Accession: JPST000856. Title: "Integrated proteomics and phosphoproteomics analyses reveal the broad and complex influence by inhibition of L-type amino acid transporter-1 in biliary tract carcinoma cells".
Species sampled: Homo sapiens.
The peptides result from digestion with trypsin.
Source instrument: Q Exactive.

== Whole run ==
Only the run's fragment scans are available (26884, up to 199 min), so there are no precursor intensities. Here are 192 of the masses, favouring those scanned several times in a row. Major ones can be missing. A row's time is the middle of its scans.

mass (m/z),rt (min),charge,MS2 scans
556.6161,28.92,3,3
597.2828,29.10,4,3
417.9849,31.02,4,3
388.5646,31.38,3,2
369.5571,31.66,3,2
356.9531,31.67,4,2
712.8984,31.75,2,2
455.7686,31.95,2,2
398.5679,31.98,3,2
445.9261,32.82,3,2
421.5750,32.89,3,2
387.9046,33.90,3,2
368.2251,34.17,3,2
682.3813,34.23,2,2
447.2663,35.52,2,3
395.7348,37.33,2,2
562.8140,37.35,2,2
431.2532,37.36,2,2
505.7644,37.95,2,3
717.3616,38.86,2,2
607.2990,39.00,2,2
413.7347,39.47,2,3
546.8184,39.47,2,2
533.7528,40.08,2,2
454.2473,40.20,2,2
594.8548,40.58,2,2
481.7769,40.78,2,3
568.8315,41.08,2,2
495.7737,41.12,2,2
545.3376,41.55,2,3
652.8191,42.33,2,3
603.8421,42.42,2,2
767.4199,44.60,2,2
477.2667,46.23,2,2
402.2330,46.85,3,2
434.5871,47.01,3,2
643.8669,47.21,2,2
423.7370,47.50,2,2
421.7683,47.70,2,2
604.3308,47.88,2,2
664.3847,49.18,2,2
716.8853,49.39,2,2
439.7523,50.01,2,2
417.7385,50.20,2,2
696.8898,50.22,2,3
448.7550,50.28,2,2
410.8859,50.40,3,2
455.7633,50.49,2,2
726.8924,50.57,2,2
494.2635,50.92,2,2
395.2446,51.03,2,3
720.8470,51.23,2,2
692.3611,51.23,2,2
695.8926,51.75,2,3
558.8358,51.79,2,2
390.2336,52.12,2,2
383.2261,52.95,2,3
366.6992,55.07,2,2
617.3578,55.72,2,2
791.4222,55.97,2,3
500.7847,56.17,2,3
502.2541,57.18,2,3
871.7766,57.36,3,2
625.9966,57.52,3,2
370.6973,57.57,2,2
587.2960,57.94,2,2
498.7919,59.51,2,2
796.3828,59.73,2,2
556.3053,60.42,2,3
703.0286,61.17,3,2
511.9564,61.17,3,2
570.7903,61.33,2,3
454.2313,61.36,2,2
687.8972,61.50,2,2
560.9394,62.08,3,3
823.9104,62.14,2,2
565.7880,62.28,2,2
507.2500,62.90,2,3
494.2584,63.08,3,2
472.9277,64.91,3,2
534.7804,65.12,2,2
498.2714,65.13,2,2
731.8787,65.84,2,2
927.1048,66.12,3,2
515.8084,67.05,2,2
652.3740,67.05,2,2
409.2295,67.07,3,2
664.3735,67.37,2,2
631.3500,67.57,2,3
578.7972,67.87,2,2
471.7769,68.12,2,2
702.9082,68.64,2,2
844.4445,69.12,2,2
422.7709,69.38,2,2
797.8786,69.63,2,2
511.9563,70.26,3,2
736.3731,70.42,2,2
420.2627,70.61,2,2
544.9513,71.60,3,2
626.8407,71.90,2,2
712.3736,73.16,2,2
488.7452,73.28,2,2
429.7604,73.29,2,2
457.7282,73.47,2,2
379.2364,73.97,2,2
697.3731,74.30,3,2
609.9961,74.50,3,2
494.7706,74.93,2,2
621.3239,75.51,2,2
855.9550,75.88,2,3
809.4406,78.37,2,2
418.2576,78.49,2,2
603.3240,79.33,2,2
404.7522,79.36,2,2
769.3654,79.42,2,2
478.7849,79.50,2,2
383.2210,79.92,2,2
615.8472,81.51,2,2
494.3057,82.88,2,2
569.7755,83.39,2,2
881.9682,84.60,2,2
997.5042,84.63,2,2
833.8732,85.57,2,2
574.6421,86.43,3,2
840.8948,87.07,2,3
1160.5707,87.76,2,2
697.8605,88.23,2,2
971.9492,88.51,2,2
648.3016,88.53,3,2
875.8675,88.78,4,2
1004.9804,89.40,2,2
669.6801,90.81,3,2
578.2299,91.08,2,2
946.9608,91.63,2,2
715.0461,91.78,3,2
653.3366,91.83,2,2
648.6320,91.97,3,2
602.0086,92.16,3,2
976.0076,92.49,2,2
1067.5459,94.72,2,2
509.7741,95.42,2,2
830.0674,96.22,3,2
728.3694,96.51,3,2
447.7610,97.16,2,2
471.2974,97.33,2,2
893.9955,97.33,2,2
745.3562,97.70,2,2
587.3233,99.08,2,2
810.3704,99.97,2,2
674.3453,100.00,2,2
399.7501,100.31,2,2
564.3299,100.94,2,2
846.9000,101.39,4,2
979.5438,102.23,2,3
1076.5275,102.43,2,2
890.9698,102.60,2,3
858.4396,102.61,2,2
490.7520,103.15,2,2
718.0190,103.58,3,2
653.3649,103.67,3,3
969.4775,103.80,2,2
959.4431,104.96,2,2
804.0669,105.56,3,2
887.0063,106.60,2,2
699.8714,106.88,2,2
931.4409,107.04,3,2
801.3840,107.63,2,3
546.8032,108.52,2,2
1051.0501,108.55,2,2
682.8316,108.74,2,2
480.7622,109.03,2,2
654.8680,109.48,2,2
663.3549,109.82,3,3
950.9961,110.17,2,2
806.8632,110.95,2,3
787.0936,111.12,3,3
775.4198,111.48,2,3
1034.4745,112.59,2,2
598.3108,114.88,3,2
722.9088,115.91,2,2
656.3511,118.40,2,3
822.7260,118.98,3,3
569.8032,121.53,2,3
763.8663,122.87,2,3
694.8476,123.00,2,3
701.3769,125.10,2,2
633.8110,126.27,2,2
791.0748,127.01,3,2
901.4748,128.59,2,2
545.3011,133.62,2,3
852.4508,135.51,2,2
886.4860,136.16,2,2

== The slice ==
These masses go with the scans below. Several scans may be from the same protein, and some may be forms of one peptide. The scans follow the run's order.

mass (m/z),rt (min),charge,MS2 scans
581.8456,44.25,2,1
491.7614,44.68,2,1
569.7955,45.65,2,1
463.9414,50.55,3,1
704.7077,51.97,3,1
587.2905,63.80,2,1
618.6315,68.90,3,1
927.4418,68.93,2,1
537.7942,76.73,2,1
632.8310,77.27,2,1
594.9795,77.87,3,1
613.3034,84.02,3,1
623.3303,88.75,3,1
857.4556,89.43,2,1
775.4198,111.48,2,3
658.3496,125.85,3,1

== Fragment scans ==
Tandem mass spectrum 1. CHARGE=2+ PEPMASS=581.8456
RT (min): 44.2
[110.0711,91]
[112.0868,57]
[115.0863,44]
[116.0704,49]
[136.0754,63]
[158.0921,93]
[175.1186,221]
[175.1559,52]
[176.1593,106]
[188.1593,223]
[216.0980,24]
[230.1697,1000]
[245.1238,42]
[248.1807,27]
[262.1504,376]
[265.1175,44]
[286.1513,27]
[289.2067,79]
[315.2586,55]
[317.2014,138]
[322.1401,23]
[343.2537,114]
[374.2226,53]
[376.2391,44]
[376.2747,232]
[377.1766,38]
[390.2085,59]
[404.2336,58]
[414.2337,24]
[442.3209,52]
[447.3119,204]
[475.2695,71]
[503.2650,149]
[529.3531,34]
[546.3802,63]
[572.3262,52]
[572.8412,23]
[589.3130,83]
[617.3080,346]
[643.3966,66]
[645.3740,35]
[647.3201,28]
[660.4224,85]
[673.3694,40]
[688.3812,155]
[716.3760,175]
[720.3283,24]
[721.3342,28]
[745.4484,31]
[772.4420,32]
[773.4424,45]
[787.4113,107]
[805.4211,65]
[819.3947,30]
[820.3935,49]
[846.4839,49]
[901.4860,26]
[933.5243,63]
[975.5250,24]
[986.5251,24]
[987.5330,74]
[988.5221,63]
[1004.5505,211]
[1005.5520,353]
Ions assigned:
y1 376.2747
y2 447.3119
y3 546.3802
y4 660.4224
y6 846.4839
b1 317.2014
b2 374.2226
b3 503.2650
b4 617.3080
b5 716.3760
b6 787.4113
y3-NH3 529.3531
y4-NH3 643.3966
y5-NH3 772.4420
a1 289.2067
a3 475.2695
a4 589.3130
a5 688.3812
prec-H2O 2+ 572.8412
cleaved tag 230.1697
Possible sequences: {"(tmt)-SGENVAK(tmt)": "99%"}
Likely co-fragmented peptide: (tmt)-LVSNESQR, charge 2, m/z 581.33; its peaks: y1 175.1186, y3 390.2085, b2 442.3209, y6 720.3283, y7 819.3947, b7 987.5330

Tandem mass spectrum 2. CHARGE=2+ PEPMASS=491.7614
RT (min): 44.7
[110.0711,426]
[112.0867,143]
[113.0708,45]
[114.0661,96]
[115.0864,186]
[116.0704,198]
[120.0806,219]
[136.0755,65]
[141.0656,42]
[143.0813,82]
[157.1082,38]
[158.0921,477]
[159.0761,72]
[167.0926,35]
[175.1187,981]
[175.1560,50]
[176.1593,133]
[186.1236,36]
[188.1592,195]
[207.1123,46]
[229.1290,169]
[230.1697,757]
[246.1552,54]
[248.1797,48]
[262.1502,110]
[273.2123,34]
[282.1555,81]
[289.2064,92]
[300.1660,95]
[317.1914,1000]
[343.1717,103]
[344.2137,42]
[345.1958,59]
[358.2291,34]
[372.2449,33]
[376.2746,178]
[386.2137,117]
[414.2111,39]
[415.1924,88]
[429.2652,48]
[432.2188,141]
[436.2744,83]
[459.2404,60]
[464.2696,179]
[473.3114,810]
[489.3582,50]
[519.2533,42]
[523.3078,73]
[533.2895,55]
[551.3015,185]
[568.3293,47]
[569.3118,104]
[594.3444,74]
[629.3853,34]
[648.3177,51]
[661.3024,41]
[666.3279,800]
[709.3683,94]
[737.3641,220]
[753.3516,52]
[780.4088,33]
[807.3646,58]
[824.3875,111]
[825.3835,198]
Ions assigned:
y1 175.1187
y2 246.1552
y3 317.1914
y4 432.2188
y5 519.2533
b2 464.2696
b3 551.3015
b4 666.3279
b5 737.3641
y1-H2O 157.1082
y1-NH3 158.0921
y2-NH3 229.1290
y3-NH3 300.1660
y4-H2O 414.2111
y4-NH3 415.1924
b3-H2O 533.2895
b4-H2O 648.3177
a1 289.2064
a2 436.2744
a3 523.3078
a5 709.3683
internal AA-CO 115.0864
internal AA 143.0813
immonium R-NH3 112.0867
immonium F 120.0806
cleaved tag 230.1697
Possible sequences: {"(tmt)-SFSN(deam)AAR": "98%"}

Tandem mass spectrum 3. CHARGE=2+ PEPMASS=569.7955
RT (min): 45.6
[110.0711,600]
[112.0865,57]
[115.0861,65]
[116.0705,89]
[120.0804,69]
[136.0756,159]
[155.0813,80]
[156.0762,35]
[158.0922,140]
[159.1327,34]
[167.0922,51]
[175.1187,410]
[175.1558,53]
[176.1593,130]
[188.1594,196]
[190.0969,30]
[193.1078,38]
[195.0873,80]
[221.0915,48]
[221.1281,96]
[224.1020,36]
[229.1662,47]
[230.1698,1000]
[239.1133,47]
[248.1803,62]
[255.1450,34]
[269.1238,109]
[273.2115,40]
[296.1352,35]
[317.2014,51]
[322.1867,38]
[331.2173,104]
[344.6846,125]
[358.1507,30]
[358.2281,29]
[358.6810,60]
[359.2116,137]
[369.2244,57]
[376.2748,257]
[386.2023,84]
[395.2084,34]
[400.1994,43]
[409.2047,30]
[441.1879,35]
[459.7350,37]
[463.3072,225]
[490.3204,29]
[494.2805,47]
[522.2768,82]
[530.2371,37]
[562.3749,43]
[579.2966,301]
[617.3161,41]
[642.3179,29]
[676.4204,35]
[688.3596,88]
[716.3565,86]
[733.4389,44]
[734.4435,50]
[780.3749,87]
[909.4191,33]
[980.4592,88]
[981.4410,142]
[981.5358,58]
Ions assigned:
y1 175.1187
y2 322.1867
y5 617.3161
y6 780.3749
b1 359.2116
b2 522.2768
b3 579.2966
b4 716.3565
b4 2+ 358.6810
b5 2+ 409.2047
y1-NH3 158.0922
b5-H2O 2+ 400.1994
a1 331.2173
a2 494.2805
a4 688.3596
internal GHT 296.1352
internal YGH 358.1507
immonium H 110.0711
immonium R-NH3 112.0865
immonium F 120.0804
immonium Y 136.0756
cleaved tag 230.1698
Possible sequences: {"(tmt)-EYGHTFR": "95%"}

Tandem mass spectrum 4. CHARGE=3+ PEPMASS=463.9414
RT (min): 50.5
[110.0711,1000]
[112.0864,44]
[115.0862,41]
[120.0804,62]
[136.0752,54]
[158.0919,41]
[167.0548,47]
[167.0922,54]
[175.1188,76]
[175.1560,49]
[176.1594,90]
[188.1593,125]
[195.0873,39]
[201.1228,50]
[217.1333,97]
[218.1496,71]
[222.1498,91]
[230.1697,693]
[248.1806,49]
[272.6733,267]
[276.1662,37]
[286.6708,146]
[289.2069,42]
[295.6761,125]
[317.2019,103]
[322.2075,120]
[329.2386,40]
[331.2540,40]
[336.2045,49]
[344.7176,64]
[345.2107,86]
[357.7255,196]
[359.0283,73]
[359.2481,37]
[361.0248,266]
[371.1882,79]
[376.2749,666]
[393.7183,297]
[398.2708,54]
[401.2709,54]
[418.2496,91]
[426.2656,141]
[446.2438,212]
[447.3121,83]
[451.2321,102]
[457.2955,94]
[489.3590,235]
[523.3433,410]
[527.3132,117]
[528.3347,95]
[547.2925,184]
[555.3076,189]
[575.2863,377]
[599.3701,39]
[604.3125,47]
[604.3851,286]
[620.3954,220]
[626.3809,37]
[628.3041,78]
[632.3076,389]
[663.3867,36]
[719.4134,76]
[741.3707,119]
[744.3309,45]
Ions assigned:
y1 376.2749
y2 447.3121
y4 663.3867
b1 329.2386
b2 457.2955
b3 528.3347
b4 599.3701
y1-NH3 359.2481
cleaved tag 230.1697
Possible sequences: {"(tmt)-VQAAQSEAK(tmt)": "85%"}

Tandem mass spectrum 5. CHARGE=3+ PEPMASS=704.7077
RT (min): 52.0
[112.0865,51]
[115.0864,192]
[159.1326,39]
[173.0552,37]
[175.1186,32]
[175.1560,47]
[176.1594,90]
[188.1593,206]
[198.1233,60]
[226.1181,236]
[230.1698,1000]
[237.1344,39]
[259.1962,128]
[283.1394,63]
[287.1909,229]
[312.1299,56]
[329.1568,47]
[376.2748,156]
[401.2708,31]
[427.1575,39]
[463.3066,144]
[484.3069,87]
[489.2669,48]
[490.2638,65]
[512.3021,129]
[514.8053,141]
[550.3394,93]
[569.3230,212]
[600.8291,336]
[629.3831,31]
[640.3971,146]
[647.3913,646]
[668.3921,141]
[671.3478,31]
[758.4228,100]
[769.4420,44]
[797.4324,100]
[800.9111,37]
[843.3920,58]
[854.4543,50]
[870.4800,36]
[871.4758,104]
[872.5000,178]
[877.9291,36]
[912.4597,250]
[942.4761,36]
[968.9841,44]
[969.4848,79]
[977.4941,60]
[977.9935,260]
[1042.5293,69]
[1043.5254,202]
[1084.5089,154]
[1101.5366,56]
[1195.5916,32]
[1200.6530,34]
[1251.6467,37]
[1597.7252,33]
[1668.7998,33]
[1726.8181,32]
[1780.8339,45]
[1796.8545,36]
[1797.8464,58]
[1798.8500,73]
Ions assigned:
y1 376.2748
y2 463.3066
y3 550.3394
y4 647.3913
y6 872.5000
y7 2+ 514.8053
y9 1200.6530
y9 2+ 600.8291
y13 2+ 800.9111
b1 287.1909
b3 512.3021
b4 569.3230
b5 668.3921
b6 797.4324
b7 912.4597
b8 969.4848
b9 1084.5089
y4-H2O 629.3831
y5-NH3 758.4228
a1 259.1962
a3 484.3069
a5 640.3971
a6 769.4420
internal DG 173.0552
internal PQ-CO 198.1233
internal PQ 226.1181
internal PQG 283.1394
internal GDR 329.1568
immonium R-NH3 112.0865
cleaved tag 230.1698
Possible sequences: {"(tmt)-GPQGVEDGDRPQPSSK(tmt)": "99%"}

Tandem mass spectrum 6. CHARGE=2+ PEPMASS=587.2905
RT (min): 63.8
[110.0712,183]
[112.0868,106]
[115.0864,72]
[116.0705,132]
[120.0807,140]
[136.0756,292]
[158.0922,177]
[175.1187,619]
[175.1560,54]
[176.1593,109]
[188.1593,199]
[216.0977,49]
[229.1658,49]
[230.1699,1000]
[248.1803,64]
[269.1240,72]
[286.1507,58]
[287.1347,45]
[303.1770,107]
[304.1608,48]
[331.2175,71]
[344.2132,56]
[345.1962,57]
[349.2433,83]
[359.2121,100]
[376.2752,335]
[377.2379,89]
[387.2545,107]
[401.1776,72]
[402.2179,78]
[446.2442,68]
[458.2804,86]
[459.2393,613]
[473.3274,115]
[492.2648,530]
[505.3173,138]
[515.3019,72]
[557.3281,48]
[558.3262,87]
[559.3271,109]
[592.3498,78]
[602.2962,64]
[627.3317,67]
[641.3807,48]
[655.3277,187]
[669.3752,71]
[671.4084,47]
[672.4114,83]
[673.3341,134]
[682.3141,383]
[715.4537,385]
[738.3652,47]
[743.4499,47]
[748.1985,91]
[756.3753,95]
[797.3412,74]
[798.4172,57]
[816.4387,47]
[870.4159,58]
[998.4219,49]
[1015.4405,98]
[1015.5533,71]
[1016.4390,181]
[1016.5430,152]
Ions assigned:
y1 175.1187
y2 304.1608
y5 682.3141
y6 797.3412
b1 377.2379
b2 492.2648
b3 655.3277
b4 756.3753
b5 870.4159
y1-NH3 158.0922
y2-H2O 286.1507
y2-NH3 287.1347
y3-NH3 401.1776
b4-H2O 738.3652
a1 349.2433
a3 627.3317
immonium R-NH3 112.0868
immonium F 120.0807
immonium Y 136.0756
cleaved tag 230.1699
Possible sequences: {"(tmt)-FDYTNER": "99%"}

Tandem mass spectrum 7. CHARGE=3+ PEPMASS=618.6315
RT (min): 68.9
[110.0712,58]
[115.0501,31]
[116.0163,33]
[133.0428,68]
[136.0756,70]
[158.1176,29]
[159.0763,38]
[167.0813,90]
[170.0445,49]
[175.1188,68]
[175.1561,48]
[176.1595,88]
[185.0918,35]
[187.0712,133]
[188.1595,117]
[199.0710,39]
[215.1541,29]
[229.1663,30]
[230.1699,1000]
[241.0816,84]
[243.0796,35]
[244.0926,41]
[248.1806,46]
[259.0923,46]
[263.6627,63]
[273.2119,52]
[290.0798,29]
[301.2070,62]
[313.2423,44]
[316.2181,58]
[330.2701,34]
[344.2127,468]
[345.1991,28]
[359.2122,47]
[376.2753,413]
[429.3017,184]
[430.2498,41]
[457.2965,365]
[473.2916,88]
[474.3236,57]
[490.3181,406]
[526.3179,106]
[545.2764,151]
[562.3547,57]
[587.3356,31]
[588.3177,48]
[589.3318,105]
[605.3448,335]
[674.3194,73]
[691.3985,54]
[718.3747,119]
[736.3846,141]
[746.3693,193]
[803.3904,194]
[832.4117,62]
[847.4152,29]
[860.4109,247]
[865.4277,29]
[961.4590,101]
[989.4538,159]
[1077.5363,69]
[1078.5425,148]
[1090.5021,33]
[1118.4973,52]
Ions assigned:
y1 376.2753
y2 490.3181
y3 605.3448
y4 736.3846
y5 865.4277
b1 344.2127
b2 457.2965
b4 746.3693
b5 803.3904
b6 860.4109
b7 989.4538
b8 1118.4973
y2-NH3 473.2916
y3-H2O 587.3356
y3-NH3 588.3177
y4-H2O 718.3747
y5-H2O 847.4152
y8-H2O 1090.5021
a1 316.2181
a2 429.3017
a3 589.3318
a6 832.4117
a7 961.4590
internal GG 115.0501
internal EG-CO 159.0763
internal EG 187.0712
internal EE-H2O 241.0816
internal EGG 244.0926
internal EE 259.0923
internal C(cam)E 290.0798
immonium C(cam) 133.0428
cleaved tag 230.1699
Possible sequences: {"(tmt)-NIC(cam)EGGEEMDNK(tmt)": "99%"}

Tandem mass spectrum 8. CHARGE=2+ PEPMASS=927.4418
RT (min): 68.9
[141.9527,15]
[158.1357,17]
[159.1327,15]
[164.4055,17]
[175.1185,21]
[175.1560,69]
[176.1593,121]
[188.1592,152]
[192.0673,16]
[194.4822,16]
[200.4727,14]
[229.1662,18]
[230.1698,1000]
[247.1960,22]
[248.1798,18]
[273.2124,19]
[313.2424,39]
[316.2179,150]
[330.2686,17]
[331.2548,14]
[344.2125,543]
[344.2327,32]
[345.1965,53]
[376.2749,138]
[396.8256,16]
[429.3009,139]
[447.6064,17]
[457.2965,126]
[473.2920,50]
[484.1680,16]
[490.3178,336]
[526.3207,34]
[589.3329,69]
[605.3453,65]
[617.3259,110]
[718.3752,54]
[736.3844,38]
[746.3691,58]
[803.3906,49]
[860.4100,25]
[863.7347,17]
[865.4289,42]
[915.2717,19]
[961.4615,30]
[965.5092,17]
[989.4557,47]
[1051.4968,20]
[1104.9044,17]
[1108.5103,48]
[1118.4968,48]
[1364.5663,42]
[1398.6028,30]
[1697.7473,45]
Same neutral mass as scan 7, in a different charge state and at about the same time. Shared peaks include scan 7's b6, b7, b8, y1, y2, y3, y4 and y5.
Ions assigned:
y1 376.2749
y2 490.3178
y3 605.3453
y4 736.3844
y5 865.4289
y7 1051.4968
y8 1108.5103
b1 344.2125
b2 457.2965
b3 617.3259
b4 746.3691
b5 803.3906
b6 860.4100
b7 989.4557
b8 1118.4968
b10 1364.5663
y2-NH3 473.2920
y4-H2O 718.3752
a1 316.2179
a2 429.3009
a3 589.3329
a7 961.4615
cleaved tag 230.1698
Possible sequences: {"(tmt)-NIC(cam)EGGEEMDNK(tmt)": "99%"}

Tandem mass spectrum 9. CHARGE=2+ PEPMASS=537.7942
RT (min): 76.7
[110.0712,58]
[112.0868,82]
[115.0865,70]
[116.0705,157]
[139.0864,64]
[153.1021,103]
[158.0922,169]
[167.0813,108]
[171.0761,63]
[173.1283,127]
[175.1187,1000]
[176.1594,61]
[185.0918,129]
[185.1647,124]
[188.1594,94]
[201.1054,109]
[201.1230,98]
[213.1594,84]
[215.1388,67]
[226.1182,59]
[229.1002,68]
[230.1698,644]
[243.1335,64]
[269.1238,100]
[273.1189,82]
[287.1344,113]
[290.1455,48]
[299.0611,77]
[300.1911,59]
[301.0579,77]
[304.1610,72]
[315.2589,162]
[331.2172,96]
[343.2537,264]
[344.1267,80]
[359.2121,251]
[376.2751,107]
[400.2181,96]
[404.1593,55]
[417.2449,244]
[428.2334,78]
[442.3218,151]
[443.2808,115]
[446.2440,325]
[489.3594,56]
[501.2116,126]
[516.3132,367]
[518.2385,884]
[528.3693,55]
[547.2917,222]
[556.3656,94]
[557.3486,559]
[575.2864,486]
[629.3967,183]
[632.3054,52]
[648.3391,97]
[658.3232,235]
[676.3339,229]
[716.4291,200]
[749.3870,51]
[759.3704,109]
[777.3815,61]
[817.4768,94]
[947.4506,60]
Ions assigned:
y1 175.1187
y2 290.1455
y4 518.2385
b1 343.2537
b2 442.3218
b3 557.3486
y1-NH3 158.0922
y2-NH3 273.1189
y3-NH3 404.1593
y4-NH3 501.2116
a1 315.2589
internal DPM 344.1267
immonium R-NH3 112.0868
cleaved tag 230.1698
Possible sequences: {"(tmt)-LVDPMDR": "95%"}

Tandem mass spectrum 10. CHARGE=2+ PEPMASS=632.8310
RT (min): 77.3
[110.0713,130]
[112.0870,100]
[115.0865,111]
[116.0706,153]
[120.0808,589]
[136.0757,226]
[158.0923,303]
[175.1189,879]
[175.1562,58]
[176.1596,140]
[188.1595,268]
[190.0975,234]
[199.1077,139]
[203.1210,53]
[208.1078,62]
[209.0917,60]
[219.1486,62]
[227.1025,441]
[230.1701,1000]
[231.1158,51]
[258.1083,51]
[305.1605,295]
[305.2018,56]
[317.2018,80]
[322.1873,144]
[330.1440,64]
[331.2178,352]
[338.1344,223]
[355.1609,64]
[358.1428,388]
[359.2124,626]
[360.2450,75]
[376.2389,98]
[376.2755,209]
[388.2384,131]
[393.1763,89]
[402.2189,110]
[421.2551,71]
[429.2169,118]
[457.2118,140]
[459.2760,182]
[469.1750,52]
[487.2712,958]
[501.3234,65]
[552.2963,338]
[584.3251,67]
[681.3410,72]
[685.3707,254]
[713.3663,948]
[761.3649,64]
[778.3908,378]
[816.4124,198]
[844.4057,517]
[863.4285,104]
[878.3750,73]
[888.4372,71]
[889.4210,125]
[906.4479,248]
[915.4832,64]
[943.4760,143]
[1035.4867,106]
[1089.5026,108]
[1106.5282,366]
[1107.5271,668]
Ions assigned:
y1 175.1189
y2 322.1873
y3 421.2551
y4 552.2963
y5 681.3410
y6 778.3908
y7 906.4479
b1 359.2124
b2 487.2712
b3 584.3251
b4 713.3663
b5 844.4057
b6 943.4760
y1-NH3 158.0923
y2-NH3 305.1605
y6-NH3 761.3649
y7-H2O 888.4372
y7-NH3 889.4210
a1 331.2178
a2 459.2760
a4 685.3707
a5 816.4124
a6 915.4832
internal PE-CO 199.1077
internal MV-CO 203.1210
internal PE-H2O 209.0917
internal PE 227.1025
internal MV 231.1158
internal QPE 355.1609
internal PEM 358.1428
internal PEMV 457.2118
immonium R-NH3 112.0870
immonium F 120.0808
cleaved tag 230.1701
Possible sequences: {"(tmt)-EQPEMVFR": "99%"}

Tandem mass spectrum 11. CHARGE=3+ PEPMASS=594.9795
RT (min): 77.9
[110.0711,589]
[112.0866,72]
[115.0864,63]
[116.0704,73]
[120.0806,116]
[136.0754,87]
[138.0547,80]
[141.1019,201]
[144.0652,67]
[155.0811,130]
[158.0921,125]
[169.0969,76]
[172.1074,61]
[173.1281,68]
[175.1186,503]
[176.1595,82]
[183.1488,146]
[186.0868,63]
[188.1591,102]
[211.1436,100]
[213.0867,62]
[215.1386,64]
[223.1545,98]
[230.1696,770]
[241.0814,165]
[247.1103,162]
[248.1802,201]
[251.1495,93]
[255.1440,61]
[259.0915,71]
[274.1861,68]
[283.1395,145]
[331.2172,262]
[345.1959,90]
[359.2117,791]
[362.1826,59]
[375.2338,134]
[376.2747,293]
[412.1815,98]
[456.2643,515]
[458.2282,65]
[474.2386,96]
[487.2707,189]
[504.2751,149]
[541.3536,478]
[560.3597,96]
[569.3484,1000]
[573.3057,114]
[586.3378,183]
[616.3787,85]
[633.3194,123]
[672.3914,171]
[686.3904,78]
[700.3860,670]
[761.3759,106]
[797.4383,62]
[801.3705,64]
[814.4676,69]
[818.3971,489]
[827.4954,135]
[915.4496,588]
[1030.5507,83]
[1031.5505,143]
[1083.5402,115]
Ions assigned:
y1 175.1186
y2 274.1861
y3 375.2338
y4 504.2751
y5 633.3194
y6 761.3759
y7 818.3971
y8 915.4496
y8 2+ 458.2282
y10 1083.5402
b1 359.2117
b2 456.2643
b3 569.3484
b4 700.3860
b5 797.4383
y1-NH3 158.0921
y7-NH3 801.3705
a1 331.2172
a3 541.3536
a4 672.3914
internal PA-CO 141.1019
internal PG 155.0811
internal PA 169.0969
internal PI-CO 183.1488
internal GQ 186.0868
internal PI 211.1436
internal EE-H2O 241.0814
internal EE 259.0915
internal PGQ 283.1395
internal PGQE 412.1815
immonium R-NH3 112.0866
cleaved tag 230.1696
Possible sequences: {"(tmt)-EPIMPAPGQEETVR": "99%"}

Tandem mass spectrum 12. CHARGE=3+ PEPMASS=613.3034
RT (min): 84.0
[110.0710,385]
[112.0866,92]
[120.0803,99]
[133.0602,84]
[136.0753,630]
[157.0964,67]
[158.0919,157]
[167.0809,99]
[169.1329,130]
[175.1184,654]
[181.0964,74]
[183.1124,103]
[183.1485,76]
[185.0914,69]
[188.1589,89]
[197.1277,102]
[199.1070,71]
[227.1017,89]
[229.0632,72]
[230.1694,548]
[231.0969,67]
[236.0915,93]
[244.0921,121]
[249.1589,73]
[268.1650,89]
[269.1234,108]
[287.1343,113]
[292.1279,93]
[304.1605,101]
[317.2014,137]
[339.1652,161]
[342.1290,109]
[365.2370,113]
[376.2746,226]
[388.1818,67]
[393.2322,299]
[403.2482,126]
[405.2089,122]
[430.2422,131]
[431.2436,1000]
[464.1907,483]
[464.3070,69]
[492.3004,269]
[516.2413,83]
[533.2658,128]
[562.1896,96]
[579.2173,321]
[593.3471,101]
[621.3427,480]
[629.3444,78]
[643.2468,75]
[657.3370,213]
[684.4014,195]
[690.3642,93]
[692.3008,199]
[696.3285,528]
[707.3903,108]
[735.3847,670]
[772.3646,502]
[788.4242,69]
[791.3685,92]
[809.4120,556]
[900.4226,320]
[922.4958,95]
Ions assigned:
y1 175.1184
y2 304.1605
y3 464.1907
y4 579.2173
y5 692.3008
y6 791.3685
b1 393.2322
b2 492.3004
b3 621.3427
b4 735.3847
y1-NH3 158.0919
y2-NH3 287.1343
y4-NH3 562.1896
a1 365.2370
a2 464.3070
a3 593.3471
a4 707.3903
immonium R-NH3 112.0866
immonium Y 136.0753
cleaved tag 230.1694
Possible sequences: {"(tmt)-YVENPSQVLN(deam)C(cam)ER": "99%"}

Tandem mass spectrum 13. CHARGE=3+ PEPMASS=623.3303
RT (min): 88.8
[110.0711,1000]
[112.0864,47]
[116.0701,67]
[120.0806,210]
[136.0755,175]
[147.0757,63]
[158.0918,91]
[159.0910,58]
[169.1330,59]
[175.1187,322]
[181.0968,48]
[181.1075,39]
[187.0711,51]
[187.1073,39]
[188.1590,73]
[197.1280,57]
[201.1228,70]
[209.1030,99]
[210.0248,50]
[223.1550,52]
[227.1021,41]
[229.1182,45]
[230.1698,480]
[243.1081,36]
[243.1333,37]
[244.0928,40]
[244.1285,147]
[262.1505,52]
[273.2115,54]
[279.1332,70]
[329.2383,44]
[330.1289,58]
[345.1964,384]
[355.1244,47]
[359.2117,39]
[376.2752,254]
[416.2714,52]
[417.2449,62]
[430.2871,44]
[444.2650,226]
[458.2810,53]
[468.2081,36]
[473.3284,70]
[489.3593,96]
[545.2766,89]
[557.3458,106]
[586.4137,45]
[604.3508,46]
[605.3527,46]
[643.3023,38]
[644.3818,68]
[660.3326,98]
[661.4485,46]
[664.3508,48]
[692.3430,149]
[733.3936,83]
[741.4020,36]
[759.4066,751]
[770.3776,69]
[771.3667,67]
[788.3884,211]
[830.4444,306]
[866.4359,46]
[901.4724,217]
Ions assigned:
y1 175.1187
y3 417.2449
y5 660.3326
y6 788.3884
y7 901.4724
b1 345.1964
b2 444.2650
b3 557.3458
b4 644.3818
b5 759.4066
b6 830.4444
y1-NH3 158.0918
y5-NH3 643.3023
y6-H2O 770.3776
y6-NH3 771.3667
b5-H2O 741.4020
a2 416.2714
internal AH-CO 181.1075
internal N(deam)A 187.0711
internal LS 201.1228
internal AH 209.1030
internal QN 243.1081
internal EL 243.1333
internal NE 244.0928
immonium H 110.0711
immonium R-NH3 112.0864
cleaved tag 230.1698
Possible sequences: {"(tmt)-DVLSN(deam)AHIQNELER": "99%"}

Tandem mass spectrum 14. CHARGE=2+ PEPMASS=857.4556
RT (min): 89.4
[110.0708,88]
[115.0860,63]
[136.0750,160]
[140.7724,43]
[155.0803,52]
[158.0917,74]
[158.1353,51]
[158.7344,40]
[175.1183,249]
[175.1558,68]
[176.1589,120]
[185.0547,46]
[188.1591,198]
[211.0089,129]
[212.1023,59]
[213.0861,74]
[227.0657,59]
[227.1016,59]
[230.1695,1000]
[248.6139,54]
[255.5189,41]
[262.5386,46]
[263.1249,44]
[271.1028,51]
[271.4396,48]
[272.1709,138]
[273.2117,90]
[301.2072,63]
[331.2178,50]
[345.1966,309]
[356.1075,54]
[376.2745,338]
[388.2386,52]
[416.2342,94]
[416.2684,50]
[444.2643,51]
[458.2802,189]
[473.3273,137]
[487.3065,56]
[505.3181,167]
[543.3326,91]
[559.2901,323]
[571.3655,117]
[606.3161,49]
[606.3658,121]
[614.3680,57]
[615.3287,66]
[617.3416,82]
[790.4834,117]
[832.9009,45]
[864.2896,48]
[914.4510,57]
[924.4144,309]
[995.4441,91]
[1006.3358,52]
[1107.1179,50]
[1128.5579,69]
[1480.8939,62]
Ions assigned:
y1 376.2745
y2 505.3181
y3 606.3658
y5 790.4834
b1 345.1966
b2 444.2643
b3 559.2901
b6 924.4144
b7 995.4441
y2-H2O 487.3065
a2 416.2684
immonium Y 136.0750
cleaved tag 230.1695
Possible sequences: {"(tmt)-DVDYSDALTEK(tmt)": "85%"}

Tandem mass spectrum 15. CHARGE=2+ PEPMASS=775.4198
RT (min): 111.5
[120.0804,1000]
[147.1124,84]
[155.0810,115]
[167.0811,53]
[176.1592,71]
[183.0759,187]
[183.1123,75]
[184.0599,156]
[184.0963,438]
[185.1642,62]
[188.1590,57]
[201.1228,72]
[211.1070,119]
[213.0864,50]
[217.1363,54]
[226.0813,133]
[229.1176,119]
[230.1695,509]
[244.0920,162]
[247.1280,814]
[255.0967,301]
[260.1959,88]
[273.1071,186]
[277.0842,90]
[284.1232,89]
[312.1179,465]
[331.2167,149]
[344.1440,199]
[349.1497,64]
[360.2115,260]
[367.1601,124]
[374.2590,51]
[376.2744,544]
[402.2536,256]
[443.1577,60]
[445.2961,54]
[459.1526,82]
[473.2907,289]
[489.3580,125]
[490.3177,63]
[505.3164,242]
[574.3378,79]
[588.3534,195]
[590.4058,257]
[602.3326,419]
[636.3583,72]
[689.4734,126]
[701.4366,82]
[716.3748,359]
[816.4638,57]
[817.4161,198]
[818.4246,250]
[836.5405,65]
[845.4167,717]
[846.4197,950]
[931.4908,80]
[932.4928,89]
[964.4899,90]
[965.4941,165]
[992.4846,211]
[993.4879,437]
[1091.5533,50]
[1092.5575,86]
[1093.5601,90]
Ions assigned: none made
Possible sequences: no confident match

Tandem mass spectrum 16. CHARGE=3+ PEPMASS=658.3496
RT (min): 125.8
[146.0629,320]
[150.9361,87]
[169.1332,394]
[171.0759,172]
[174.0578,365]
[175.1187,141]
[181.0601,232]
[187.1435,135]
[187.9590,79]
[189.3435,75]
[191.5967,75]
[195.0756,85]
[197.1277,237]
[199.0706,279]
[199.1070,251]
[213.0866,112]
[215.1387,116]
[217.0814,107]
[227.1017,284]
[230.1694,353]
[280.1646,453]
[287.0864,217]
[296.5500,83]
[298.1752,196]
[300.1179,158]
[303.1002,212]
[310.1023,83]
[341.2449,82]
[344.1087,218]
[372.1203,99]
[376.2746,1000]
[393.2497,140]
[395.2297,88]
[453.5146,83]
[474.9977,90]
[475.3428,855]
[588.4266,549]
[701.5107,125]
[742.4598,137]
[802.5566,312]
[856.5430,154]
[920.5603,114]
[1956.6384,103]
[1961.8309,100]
Ions assigned:
y1 376.2746
y2 475.3428
y3 588.4266
y4 701.5107
y5 802.5566
b1 174.0578
b2 303.1002
b3-H2O 372.1203
a1 146.0629
internal PV-CO 169.1332
internal TL-CO 187.1435
internal PV 197.1277
internal ES-H2O 199.0706
internal EP-CO 199.1070
internal TL 215.1387
internal ES 217.0814
internal EP 227.1017
internal PVT-H2O 280.1646
internal PVT 298.1752
cleaved tag 230.1694
Possible sequences: {"(ac)-MESETEPEPVTLLVK(tmt)": "99%"}

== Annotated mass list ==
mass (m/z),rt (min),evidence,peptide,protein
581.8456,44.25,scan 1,(tmt)-SGENVAK(tmt),PTCD3
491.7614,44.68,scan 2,(tmt)-SFSN(deam)AAR,NUP155
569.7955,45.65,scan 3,(tmt)-EYGHTFR,PTCD3
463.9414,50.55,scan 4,(tmt)-VQAAQSEAK(tmt),-
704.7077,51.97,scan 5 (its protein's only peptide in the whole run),(tmt)-GPQGVEDGDRPQPSSK(tmt),MMAB (rests on one peptide)
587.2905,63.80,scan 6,(tmt)-FDYTNER,POLR2A
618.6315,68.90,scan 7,(tmt)-NIC(cam)EGGEEMDNK(tmt),POLR2A
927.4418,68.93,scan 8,(tmt)-NIC(cam)EGGEEMDNK(tmt),POLR2A
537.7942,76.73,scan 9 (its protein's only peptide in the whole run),(tmt)-LVDPMDR,APBB2 (or a close relative) (rests on one peptide)
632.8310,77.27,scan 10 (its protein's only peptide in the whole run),(tmt)-EQPEMVFR,SEC24D (rests on one peptide)
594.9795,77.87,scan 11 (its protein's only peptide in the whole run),(tmt)-EPIMPAPGQEETVR,LPP (rests on one peptide)
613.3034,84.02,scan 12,(tmt)-YVENPSQVLN(deam)C(cam)ER,NUP155
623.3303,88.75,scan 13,(tmt)-DVLSN(deam)AHIQNELER,POLR2A
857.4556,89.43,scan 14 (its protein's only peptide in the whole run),(tmt)-DVDYSDALTEK(tmt),SMARCA2 (rests on one peptide)
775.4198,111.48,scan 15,unassigned,-
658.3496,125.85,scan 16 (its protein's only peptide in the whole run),(ac)-MESETEPEPVTLLVK(tmt),HERPUD1 (rests on one peptide)

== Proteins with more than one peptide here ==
- Scans 1 and 3: 2 peptides of Small ribosomal subunit protein mS39 (PTCD3, Q96EY7). These scans cover residues 112-118 and 518-524 of its 689 residues.
- Scans 2 and 12: 2 peptides of Nuclear pore complex protein Nup155 (NUP155, O75694). These scans cover residues 1090-1096 and 1334-1346 of its 1391 residues.
- Scans 6, 7, 8 and 13: 3 peptides of DNA-directed RNA polymerase II subunit RPB1 (POLR2A, P24928). These scans cover residues 152-163, 922-928 and 941-954 of its 1970 residues.